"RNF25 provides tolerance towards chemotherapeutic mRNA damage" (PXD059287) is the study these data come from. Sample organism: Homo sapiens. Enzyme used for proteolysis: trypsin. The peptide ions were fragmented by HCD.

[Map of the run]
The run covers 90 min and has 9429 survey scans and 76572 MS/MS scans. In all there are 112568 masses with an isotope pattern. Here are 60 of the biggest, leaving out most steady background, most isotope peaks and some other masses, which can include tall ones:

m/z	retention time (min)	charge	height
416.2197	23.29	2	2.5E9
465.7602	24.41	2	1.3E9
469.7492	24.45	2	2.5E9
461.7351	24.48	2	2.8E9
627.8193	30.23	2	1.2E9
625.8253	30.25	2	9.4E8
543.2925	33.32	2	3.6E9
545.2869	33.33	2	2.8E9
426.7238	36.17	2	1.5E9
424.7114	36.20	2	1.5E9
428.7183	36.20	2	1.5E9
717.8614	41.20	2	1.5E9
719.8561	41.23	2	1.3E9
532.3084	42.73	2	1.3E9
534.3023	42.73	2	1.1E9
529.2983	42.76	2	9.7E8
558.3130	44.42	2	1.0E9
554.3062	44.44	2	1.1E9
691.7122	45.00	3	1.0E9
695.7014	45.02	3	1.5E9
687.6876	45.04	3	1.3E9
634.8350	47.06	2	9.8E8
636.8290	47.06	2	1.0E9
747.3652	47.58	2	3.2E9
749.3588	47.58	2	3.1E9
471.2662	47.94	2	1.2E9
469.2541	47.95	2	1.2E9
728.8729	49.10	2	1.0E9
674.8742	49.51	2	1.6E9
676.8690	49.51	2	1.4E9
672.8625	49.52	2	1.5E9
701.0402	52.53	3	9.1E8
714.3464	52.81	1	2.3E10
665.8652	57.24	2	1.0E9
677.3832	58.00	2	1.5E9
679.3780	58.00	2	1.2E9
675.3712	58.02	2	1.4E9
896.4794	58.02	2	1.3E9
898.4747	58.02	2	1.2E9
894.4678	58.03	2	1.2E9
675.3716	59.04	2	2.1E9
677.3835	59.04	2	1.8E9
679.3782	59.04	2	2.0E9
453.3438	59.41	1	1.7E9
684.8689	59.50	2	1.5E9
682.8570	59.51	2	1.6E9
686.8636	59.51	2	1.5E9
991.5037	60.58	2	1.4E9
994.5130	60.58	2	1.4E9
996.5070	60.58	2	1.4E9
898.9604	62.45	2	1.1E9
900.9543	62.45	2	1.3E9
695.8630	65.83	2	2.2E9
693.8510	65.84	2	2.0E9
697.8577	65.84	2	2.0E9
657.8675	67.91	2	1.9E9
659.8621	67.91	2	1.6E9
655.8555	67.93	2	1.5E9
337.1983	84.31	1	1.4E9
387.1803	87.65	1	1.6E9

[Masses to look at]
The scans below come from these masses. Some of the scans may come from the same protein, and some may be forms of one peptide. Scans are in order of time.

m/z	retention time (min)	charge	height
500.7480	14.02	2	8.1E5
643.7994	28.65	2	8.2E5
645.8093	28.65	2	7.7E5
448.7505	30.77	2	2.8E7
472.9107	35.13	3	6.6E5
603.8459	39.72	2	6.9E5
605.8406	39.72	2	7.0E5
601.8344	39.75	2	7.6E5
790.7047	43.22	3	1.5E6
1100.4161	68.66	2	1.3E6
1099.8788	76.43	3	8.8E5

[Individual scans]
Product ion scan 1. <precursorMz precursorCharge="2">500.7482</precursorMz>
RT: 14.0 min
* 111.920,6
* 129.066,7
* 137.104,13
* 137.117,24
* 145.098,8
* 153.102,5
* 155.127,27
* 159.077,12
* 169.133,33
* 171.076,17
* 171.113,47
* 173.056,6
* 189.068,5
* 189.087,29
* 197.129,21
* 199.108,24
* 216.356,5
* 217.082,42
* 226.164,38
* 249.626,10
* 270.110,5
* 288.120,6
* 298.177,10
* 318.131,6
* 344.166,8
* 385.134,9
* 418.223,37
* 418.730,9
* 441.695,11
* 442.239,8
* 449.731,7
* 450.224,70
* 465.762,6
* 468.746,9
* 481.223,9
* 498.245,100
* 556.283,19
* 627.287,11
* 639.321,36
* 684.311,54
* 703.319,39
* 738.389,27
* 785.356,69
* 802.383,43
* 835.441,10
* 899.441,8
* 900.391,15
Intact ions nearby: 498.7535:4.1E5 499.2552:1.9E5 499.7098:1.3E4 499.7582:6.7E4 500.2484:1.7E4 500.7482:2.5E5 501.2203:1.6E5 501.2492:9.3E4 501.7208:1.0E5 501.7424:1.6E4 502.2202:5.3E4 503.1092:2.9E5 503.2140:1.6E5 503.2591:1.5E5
Putative peptide: TPVM(ox)NSEAK(+8) (99%)
Source protein: WD repeat-containing protein 43 (WDR43, Q15061)
Peaks accounted for:
mz,ion
155.127,y1
226.164,y2
442.239,y4
556.283,y5
703.319,y6
802.383,y7
899.441,y8
450.224,y8^2
199.108,b2
298.177,b3
137.117,y1-18
639.321,y6-64
738.389,y7-64
785.356,y7-17
835.441,y8-64
418.223,y8-64^2
171.113,a2
468.746,prec-64^2
270.110,int(SEA-18)
288.120,int(SEA)
344.166,int(PVM(ox))

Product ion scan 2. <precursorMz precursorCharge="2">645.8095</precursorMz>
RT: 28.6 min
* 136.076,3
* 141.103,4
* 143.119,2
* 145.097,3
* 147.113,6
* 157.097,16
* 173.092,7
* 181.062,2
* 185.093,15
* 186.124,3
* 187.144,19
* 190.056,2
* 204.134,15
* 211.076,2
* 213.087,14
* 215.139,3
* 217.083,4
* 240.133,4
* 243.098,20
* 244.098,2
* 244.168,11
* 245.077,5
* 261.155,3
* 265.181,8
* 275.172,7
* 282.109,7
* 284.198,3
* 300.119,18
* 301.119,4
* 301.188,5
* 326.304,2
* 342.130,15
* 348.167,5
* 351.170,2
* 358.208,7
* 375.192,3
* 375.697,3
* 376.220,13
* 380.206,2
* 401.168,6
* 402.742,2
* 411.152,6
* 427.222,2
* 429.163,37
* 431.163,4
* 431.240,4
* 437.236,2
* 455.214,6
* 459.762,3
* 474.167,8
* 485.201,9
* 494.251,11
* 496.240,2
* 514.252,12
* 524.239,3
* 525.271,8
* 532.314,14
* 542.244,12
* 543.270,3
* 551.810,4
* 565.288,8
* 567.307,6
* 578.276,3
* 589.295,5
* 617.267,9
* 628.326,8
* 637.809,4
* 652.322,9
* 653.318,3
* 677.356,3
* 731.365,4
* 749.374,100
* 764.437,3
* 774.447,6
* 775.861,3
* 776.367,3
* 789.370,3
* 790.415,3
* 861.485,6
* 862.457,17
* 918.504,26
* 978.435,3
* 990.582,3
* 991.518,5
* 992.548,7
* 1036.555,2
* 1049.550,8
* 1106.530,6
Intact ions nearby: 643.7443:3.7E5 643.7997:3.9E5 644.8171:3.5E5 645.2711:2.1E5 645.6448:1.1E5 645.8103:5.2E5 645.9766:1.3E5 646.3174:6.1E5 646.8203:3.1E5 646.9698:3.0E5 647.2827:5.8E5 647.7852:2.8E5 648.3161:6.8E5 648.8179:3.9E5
Putative peptide: SPDELPSAGGDGGK(+4) (99%)
Source protein: Protein diaphanous homolog 1 (DIAPH1, O60610)
Peaks accounted for:
mz,ion
265.181,y3
380.206,y4
494.251,y6
565.288,y7
652.322,y8
749.374,y9
375.192,y9^2
862.457,y10
1106.530,y12
185.093,b2
300.119,b3
429.163,b4
542.244,b5
731.365,y9-18
282.109,b3-18
411.152,b4-18
524.239,b5-18
157.097,a2
401.168,a4
514.252,a5
213.087,int(PD)
217.083,int(DE-28)
245.077,int(DE)
342.130,int(PDE)
427.222,int(ELPS)
455.214,int(PDEL)
485.201,int(PSAGGD)

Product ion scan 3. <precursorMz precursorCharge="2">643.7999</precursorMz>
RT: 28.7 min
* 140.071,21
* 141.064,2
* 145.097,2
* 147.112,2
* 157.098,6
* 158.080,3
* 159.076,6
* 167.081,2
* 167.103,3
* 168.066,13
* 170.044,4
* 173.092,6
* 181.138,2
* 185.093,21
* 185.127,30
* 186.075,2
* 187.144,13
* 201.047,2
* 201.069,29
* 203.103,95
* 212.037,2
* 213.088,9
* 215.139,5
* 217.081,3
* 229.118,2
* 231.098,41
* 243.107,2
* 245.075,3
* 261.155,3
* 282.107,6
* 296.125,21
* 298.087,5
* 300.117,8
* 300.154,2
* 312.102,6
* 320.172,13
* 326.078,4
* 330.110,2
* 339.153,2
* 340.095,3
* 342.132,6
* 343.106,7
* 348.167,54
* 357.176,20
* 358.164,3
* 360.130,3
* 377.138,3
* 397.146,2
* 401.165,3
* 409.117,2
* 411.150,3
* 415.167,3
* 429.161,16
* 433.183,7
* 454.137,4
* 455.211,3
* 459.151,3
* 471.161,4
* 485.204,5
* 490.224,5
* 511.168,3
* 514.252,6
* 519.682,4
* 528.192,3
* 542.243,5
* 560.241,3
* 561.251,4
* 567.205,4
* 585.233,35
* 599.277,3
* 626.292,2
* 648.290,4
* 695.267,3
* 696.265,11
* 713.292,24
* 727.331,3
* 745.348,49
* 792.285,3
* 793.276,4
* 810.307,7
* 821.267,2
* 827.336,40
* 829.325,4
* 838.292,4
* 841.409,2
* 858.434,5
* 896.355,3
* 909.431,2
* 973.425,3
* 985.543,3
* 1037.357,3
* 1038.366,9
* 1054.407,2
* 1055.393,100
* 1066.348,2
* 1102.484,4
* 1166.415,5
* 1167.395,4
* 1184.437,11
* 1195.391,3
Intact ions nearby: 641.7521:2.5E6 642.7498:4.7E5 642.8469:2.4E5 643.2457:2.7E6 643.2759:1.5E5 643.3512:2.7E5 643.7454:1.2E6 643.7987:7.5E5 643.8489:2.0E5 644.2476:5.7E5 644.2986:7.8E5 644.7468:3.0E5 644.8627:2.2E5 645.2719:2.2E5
Against scan 2, this peptide measures about 4.02 Da lighter. Recurring here: that scan's b2, b3, b4 and b5. Shifted by that mass: that scan's y3 to 261.155, y6 to 490.224, y8 to 648.290, y9 to 745.348, y10 to 858.434.
Putative peptide: SPDELPSAGGDGGK (90%)
Source protein: Protein diaphanous homolog 1 (DIAPH1, O60610)
Peaks accounted for:
mz,ion
147.112,y1
261.155,y3
490.224,y6
648.290,y8
745.348,y9
858.434,y10
1102.484,y12
185.093,b2
300.117,b3
429.161,b4
542.243,b5
727.331,y9-18
841.409,y10-17
167.081,b2-18
282.107,b3-18
411.150,b4-18
157.098,a2
401.165,a4
514.252,a5

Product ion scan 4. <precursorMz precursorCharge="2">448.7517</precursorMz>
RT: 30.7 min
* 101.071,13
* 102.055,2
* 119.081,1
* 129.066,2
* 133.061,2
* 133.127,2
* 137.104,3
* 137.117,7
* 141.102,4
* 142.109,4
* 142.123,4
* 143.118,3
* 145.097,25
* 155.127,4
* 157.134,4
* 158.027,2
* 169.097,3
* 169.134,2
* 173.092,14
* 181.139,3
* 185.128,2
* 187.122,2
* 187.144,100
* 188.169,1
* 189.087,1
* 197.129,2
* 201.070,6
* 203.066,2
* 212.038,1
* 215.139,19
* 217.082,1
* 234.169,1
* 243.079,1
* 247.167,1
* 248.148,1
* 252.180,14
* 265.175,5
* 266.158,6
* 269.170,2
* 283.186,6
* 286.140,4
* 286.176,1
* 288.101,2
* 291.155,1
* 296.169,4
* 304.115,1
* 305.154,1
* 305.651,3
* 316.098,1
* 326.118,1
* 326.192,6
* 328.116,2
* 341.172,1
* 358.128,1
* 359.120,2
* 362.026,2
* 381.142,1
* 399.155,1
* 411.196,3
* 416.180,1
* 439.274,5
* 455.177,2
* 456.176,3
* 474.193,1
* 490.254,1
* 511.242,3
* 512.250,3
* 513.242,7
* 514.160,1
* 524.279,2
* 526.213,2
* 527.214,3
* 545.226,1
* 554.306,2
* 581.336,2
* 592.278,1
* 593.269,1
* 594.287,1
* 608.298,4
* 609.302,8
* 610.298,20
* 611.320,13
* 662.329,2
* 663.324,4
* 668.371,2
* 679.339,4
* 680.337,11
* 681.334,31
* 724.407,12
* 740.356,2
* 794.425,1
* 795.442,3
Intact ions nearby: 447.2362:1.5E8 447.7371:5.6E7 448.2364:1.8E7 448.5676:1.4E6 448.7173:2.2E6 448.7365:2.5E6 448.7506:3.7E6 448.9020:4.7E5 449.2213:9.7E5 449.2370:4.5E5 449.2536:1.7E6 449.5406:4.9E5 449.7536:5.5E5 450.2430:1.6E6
Putative peptide: TALGDIGNK(+8) (99%)
Source protein: G2/mitotic-specific cyclin-B1 (CCNB1, P14635)
Peaks accounted for:
mz,ion
155.127,y1
269.170,y2
326.192,y3
439.274,y4
554.306,y5
611.320,y6
724.407,y7
795.442,y8
173.092,b2
286.176,b3
137.117,y1-18
145.097,a2

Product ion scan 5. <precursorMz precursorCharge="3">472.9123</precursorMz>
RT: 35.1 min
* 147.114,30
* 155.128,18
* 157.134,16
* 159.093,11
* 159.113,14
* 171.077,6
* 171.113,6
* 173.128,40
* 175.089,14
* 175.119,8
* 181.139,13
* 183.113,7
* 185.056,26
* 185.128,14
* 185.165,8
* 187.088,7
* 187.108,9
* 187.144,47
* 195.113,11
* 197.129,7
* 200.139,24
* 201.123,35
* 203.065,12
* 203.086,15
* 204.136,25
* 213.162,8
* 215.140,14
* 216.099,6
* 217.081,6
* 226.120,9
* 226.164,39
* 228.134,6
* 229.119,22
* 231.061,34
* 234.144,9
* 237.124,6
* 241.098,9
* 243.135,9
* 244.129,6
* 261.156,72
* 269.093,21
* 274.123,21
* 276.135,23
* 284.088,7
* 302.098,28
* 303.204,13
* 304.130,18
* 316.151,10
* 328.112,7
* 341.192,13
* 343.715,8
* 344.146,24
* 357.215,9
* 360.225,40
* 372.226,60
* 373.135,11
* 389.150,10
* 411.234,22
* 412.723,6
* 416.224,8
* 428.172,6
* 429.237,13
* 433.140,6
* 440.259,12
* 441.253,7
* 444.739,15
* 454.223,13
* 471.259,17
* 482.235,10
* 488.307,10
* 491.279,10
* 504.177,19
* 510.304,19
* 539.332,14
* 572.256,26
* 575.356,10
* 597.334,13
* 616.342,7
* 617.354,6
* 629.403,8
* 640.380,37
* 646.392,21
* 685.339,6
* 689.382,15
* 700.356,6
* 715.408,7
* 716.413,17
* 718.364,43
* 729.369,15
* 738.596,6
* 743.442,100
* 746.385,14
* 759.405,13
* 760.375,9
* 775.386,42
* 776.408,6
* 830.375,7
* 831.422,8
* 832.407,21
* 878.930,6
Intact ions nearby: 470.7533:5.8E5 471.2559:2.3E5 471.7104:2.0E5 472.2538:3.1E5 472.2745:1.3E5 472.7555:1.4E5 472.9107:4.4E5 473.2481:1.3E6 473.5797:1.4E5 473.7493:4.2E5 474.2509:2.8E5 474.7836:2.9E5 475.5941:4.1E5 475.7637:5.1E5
Putative peptide: DDAMAAVPAKVSK(gg) (55%); or DDAMAAVPAK(gg)VSK (45%)
The site of the modification is ambiguous.
Source protein: Protein diaphanous homolog 1 (DIAPH1, O60610)
Peaks accounted for (top candidate):
mz,ion
261.156,y1
575.356,y4
646.392,y5
743.442,y6
372.226,y6^2
231.061,b2
302.098,b3
433.140,b4
504.177,b5
244.129,y1-17
284.088,b3-18
203.065,a2
274.123,int(AMA)
389.150,int(DAMA)

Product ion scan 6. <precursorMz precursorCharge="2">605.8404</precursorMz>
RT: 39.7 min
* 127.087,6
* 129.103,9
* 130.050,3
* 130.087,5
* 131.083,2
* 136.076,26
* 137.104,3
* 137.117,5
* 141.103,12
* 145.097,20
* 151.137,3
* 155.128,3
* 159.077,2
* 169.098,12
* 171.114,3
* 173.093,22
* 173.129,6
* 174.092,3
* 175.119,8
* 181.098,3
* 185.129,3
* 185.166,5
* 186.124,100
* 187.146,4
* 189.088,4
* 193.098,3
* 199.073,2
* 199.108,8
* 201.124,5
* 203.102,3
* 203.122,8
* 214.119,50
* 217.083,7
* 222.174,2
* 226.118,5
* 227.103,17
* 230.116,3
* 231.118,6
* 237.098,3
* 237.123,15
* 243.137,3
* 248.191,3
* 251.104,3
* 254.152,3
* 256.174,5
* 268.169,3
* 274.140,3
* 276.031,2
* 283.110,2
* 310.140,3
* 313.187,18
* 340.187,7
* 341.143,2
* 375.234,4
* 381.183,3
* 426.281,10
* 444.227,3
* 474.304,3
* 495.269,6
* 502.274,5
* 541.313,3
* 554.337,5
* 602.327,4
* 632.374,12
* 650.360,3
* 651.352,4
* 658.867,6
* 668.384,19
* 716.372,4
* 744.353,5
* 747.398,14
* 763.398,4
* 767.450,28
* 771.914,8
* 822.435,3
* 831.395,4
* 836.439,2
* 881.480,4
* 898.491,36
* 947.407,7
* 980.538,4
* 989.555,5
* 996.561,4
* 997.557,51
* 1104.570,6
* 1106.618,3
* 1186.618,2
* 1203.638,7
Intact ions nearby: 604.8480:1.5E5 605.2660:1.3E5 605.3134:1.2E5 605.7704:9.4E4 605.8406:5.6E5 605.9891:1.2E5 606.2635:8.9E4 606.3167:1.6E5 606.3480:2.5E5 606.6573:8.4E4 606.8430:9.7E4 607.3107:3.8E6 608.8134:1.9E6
Putative peptide: NVVMVNQGLTK(+8) (99%)
Source protein: G2/mitotic-specific cyclin-B1 (CCNB1, P14635)
Peaks accounted for:
mz,ion
155.128,y1
256.174,y2
426.281,y4
554.337,y5
668.384,y6
767.450,y7
898.491,y8
997.557,y9
214.119,b2
313.187,b3
444.227,b4
137.117,y1-18
651.352,y6-17
980.538,y9-17
186.124,a2
171.114,int(GL)
203.122,int(VM-28)
231.118,int(VM)

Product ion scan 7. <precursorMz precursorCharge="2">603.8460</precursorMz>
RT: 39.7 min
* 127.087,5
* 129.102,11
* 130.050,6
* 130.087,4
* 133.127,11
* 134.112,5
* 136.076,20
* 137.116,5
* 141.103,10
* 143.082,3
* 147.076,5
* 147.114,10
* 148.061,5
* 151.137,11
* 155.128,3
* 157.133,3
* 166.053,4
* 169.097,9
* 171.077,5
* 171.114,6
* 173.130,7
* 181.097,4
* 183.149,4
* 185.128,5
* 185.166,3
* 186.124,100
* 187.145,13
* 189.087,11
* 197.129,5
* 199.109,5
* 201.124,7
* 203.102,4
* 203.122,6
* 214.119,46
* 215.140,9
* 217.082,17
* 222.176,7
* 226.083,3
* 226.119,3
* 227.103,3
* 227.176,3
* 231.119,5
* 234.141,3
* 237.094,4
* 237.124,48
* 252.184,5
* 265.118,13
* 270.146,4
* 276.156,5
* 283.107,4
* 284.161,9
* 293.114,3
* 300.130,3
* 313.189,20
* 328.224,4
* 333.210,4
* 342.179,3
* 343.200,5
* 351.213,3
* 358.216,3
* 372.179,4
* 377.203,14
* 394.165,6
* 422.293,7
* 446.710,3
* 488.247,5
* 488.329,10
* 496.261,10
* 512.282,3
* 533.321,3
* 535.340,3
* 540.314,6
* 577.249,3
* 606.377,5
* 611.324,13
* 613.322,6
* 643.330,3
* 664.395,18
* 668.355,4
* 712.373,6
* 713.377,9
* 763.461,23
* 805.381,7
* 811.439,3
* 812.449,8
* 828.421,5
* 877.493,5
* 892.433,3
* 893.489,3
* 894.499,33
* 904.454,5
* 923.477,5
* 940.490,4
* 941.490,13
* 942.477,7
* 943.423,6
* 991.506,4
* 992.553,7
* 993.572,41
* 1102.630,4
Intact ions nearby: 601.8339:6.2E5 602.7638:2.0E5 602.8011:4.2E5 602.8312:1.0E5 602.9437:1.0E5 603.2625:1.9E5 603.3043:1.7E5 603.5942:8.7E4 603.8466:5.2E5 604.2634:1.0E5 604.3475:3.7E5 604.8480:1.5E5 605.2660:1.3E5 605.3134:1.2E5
Compared with scan 6, the neutral mass is about 3.99 Da lighter. The peaks in common include scan 6's b2 and b3. Shifted by that mass: that scan's y1 to 151.137, y2 to 252.184, y4 to 422.293, y6 to 664.395, y7 to 763.461.
Putative peptide: NVVMVNQGLTK(+4) (99%)
Source protein: G2/mitotic-specific cyclin-B1 (CCNB1, P14635)
Peaks accounted for:
mz,ion
151.137,y1
252.184,y2
422.293,y4
664.395,y6
763.461,y7
894.499,y8
993.572,y9
214.119,b2
313.189,b3
133.127,y1-18
134.112,y1-17
533.321,y5-17
186.124,a2
300.130,int(NQG)
342.179,int(VNQ)

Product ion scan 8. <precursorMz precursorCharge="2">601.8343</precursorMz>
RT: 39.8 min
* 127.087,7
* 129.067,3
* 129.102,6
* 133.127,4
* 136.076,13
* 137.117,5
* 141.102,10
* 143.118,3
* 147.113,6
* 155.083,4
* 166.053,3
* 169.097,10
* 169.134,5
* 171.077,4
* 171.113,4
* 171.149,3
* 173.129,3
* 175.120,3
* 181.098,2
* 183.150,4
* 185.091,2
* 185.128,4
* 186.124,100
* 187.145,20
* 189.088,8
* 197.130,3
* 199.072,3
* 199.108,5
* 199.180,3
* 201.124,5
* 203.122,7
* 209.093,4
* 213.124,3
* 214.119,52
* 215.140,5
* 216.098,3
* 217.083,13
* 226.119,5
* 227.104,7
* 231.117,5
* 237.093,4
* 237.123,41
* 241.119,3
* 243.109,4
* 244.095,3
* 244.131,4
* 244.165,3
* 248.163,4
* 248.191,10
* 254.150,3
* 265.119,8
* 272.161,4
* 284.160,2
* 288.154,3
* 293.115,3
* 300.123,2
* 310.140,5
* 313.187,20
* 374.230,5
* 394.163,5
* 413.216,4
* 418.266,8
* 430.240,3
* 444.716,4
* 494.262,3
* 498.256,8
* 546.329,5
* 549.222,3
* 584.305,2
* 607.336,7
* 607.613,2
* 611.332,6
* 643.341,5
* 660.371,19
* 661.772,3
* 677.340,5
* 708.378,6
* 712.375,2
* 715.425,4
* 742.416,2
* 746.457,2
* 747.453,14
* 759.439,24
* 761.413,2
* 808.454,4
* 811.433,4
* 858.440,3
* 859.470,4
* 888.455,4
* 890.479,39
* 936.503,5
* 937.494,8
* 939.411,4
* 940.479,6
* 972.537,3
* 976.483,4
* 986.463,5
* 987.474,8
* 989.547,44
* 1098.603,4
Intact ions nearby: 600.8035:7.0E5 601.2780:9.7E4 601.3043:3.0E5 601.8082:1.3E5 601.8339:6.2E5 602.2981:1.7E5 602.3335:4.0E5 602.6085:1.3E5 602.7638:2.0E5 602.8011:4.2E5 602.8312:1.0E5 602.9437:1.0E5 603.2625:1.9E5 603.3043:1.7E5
Compared with scan 7, this peptide measures about 4.02 Da lighter. The peaks in common include scan 7's b2 and b3. Shifted by that mass: scan 7's y1 to 147.113, y2 to 248.163, y4 to 418.266, y6 to 660.371, y7 to 759.439.
Putative peptide: NVVMVNQGLTK (99%)
Source protein: G2/mitotic-specific cyclin-B1 (CCNB1, P14635)
Peaks accounted for:
mz,ion
147.113,y1
248.163,y2
418.266,y4
546.329,y5
660.371,y6
759.439,y7
890.479,y8
989.547,y9
214.119,b2
313.187,b3
129.102,y1-18
643.341,y6-17
742.416,y7-17
937.494,b9-18
186.124,a2
143.118,int(GL-28)
171.113,int(GL)
187.145,int(LT-28)
197.130,int(LT-18)
203.122,int(VM-28)
215.140,int(LT)
231.117,int(VM)
243.109,int(NQ)
254.150,int(GLT-18)
272.161,int(GLT)
413.216,int(NQGL)

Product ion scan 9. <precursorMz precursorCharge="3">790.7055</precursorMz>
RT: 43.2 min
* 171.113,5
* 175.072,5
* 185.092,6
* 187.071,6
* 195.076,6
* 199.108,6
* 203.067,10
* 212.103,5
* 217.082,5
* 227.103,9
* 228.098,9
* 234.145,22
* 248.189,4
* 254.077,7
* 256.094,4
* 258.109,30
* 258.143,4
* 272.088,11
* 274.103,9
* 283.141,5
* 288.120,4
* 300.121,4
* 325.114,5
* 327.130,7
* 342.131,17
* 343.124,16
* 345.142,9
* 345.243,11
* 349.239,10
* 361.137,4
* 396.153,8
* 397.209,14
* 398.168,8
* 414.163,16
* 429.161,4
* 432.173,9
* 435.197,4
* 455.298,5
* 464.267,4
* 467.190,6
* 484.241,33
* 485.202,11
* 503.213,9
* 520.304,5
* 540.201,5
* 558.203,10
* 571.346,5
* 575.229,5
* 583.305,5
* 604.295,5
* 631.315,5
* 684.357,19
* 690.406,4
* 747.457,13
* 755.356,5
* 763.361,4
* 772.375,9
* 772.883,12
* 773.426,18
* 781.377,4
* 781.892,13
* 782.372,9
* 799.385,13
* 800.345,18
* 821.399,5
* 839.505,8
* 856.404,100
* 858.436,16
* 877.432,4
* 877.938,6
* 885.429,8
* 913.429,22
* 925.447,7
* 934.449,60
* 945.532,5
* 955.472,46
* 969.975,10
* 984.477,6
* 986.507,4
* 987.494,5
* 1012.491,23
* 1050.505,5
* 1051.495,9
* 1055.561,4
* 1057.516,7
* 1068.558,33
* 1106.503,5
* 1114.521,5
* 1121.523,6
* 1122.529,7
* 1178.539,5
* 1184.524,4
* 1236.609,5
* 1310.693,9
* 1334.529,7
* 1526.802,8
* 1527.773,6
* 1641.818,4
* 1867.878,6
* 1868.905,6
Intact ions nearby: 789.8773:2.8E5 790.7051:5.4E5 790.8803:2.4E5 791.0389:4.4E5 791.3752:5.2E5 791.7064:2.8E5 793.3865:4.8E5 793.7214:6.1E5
Putative peptide: AADSSAPEDSEK(gg)LVGDTVSYSK (99%)
Source protein: Sodium-dependent phosphate transporter 2 (SLC20A2, Q08357)
Peaks accounted for:
mz,ion
234.145,y2
397.209,y3
199.108,y3^2
484.241,y4
583.305,y5
684.357,y6
799.385,y7
856.404,y8
955.472,y9
1068.558,y10
1310.693,y11
1641.818,y14
821.399,y14^2
1867.878,y16
934.449,y16^2
969.975,y17^2
1114.521,y20^2
258.109,b3
345.142,b4
432.173,b5
503.213,b6
781.377,y7-18
925.447,y16-18^2
327.130,b4-18
414.163,b5-18
485.202,b6-18
175.072,int(SS)
187.071,int(AD)
203.067,int(DS)
217.082,int(SE)
227.103,int(PE)
256.094,int(ADS-18)
274.103,int(ADS)
342.131,int(PED)
361.137,int(ADSS)
429.161,int(PEDS)
455.298,int(K(gg)LV)
558.203,int(PEDSE)
800.345,int(PEDSEK(gg))

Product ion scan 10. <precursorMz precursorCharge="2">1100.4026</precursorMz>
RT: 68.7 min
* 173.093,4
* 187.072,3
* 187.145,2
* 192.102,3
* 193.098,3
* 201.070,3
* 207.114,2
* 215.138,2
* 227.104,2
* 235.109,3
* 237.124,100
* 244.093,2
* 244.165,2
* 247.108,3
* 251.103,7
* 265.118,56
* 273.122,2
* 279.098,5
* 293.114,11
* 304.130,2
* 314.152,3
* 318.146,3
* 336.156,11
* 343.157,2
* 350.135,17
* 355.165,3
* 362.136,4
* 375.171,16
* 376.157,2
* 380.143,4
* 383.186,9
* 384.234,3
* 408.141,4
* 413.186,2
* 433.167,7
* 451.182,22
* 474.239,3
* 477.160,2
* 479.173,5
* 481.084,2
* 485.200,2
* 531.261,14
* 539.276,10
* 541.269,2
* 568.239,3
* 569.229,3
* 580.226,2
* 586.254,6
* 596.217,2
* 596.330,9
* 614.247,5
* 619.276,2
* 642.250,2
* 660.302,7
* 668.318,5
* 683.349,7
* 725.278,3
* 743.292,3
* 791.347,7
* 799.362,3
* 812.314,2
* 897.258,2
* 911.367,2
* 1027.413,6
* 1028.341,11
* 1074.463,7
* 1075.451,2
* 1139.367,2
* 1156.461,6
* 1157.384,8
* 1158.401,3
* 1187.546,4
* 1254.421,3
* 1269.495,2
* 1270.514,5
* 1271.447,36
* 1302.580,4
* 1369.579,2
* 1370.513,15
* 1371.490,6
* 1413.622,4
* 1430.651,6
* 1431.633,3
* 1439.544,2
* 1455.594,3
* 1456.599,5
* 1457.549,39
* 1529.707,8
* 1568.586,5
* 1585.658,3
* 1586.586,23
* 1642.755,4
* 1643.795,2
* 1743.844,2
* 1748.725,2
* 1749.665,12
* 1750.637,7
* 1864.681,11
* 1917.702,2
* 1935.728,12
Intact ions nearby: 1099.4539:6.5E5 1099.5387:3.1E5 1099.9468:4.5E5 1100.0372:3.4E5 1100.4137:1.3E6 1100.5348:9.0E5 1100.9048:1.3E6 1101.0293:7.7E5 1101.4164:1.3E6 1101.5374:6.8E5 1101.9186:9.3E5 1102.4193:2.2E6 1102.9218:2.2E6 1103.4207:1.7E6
Putative peptide: unknown

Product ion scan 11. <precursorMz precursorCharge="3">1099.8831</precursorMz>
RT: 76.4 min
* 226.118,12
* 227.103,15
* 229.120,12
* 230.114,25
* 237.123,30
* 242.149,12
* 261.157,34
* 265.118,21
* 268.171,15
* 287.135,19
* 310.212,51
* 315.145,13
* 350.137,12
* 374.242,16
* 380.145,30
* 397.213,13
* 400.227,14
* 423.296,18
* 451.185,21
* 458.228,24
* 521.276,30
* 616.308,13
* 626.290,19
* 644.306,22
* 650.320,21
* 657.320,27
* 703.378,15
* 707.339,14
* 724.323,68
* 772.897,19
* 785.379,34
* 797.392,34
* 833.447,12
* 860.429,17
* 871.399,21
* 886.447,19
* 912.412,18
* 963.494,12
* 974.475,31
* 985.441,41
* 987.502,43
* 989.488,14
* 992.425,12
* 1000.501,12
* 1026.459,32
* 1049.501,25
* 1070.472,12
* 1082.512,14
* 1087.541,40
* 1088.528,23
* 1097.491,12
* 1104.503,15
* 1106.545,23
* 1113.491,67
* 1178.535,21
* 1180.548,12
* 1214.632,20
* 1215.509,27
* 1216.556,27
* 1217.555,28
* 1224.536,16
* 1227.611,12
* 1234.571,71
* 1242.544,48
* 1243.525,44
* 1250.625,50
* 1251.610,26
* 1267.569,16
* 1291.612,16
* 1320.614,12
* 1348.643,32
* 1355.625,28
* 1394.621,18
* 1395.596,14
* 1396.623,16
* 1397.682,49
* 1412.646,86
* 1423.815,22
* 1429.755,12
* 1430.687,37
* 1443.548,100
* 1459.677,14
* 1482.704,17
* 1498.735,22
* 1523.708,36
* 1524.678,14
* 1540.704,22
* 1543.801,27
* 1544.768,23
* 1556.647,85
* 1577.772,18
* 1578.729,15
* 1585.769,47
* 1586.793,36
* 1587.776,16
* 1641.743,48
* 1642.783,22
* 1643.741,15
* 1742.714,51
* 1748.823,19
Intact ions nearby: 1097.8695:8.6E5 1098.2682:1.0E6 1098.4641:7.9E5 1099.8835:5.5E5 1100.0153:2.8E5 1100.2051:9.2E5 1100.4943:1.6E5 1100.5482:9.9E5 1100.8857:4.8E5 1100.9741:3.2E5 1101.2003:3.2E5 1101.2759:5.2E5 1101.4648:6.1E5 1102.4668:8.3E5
Putative peptide: GK(gg)EDLQTNSFPVLLTQGLESNDFEM(ox)LNK (90%)
Source protein: WD repeat-containing protein 43 (WDR43, Q15061)
Peaks accounted for:
mz,ion
261.157,y2
374.242,y3
521.276,y4
650.320,y5
797.392,y6
912.412,y7
1026.459,y8
1113.491,y9
1242.544,y10
1355.625,y11
1412.646,y12
1540.704,y13
1641.743,y14
657.320,b5
785.379,b6
1234.571,b10
1430.687,b12
1543.801,b13
1178.535,y10-64
1224.536,y10-18
1291.612,y11-64
1348.643,y12-64
1394.621,y12-18
1395.596,y12-17
1070.472,b9-17
1216.556,b10-18
1217.555,b10-17
707.339,b12-17^2
963.494,b17-17^2
287.135,int(TQG)
310.212,int(PVL)
423.296,int(PVLL)
458.228,int(DLQT)

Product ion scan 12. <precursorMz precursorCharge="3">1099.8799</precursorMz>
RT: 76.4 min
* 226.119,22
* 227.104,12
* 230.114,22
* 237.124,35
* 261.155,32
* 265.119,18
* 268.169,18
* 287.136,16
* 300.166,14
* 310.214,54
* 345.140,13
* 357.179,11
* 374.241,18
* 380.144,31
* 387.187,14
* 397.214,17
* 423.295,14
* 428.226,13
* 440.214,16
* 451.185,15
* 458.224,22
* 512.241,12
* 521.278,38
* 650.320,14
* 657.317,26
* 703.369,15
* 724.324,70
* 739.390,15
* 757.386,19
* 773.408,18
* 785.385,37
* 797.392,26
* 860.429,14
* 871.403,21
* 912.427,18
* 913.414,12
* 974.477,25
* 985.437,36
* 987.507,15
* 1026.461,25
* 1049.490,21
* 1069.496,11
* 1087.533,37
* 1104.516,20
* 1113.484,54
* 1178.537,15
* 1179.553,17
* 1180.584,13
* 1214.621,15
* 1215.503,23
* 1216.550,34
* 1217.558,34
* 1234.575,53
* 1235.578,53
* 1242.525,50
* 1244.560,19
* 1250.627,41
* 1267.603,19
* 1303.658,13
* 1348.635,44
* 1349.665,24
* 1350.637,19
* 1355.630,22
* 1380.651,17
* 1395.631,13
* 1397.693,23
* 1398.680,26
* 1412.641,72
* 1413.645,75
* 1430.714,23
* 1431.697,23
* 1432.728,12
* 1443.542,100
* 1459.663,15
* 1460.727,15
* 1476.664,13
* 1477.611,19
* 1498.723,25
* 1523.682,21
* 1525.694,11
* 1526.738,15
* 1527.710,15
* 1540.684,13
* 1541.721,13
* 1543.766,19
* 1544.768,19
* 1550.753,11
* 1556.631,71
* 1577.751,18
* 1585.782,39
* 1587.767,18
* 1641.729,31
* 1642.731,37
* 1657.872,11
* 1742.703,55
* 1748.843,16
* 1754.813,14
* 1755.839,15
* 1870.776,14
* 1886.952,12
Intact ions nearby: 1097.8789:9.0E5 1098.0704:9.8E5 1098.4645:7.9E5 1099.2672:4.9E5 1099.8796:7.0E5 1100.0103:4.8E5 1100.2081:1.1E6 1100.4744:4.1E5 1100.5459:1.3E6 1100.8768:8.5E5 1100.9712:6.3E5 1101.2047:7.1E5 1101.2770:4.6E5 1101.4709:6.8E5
Same precursor as scan 11 and at about the same time. Recurring here: that scan's y7, y8, y9, y10, y11, y12, y13 and y14.
Putative peptide: GK(gg)EDLQTNSFPVLLTQGLESNDFEM(ox)LNK (90%)
Source protein: WD repeat-containing protein 43 (WDR43, Q15061)
Peaks accounted for:
mz,ion
261.155,y2
374.241,y3
521.278,y4
650.320,y5
797.392,y6
912.427,y7
1026.461,y8
1113.484,y9
1242.525,y10
1355.630,y11
1412.641,y12
1540.684,y13
1641.729,y14
1754.813,y15
300.166,b2
657.317,b5
785.385,b6
1234.575,b10
1430.714,b12
1543.766,b13
1049.490,y9-64
1178.537,y10-64
1348.635,y12-64
1395.631,y12-17
1523.682,y13-17
1577.751,y14-64
1069.496,b9-18
1216.550,b10-18
1217.558,b10-17
1413.645,b12-17
1526.738,b13-17
1380.651,b24-17^2
757.386,a6
287.136,int(TQG)
310.214,int(PVL)
357.179,int(DLQ)
387.187,int(GLES)
423.295,int(PVLL)
458.224,int(DLQT)
1235.578,b10 iso1
1544.768,b13 iso1
1642.731,y14 iso1

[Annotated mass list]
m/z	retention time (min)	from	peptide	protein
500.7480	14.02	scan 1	TPVM(ox)NSEAK(+8)	WDR43
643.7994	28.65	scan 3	SPDELPSAGGDGGK	DIAPH1
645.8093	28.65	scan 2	SPDELPSAGGDGGK(+4)	DIAPH1
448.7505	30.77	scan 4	TALGDIGNK(+8)	CCNB1
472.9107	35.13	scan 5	DDAMAAVPAKVSK(gg) (site uncertain)	DIAPH1
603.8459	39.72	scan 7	NVVMVNQGLTK(+4)	CCNB1
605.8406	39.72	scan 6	NVVMVNQGLTK(+8)	CCNB1
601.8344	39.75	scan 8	NVVMVNQGLTK	CCNB1
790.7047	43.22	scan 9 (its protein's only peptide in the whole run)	AADSSAPEDSEK(gg)LVGDTVSYSK	SLC20A2 (rests on one peptide)
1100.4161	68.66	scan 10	unassigned	-
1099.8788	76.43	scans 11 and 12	GK(gg)EDLQTNSFPVLLTQGLESNDFEM(ox)LNK	WDR43

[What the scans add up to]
- Scans 1, 11 and 12: 2 peptides of WD repeat-containing protein 43 (WDR43, Q15061). These scans cover residues 394-402 and 453-480 of its 677 residues.
- Scans 2, 3 and 5: 2 peptides of Protein diaphanous homolog 1 (DIAPH1, O60610). These scans cover residues 22-35 and 1240-1252 of its 1272 residues.
- Scans 4, 6, 7 and 8: 2 peptides of G2/mitotic-specific cyclin-B1 (CCNB1, P14635). These scans cover residues 43-51 and 386-396 of its 433 residues.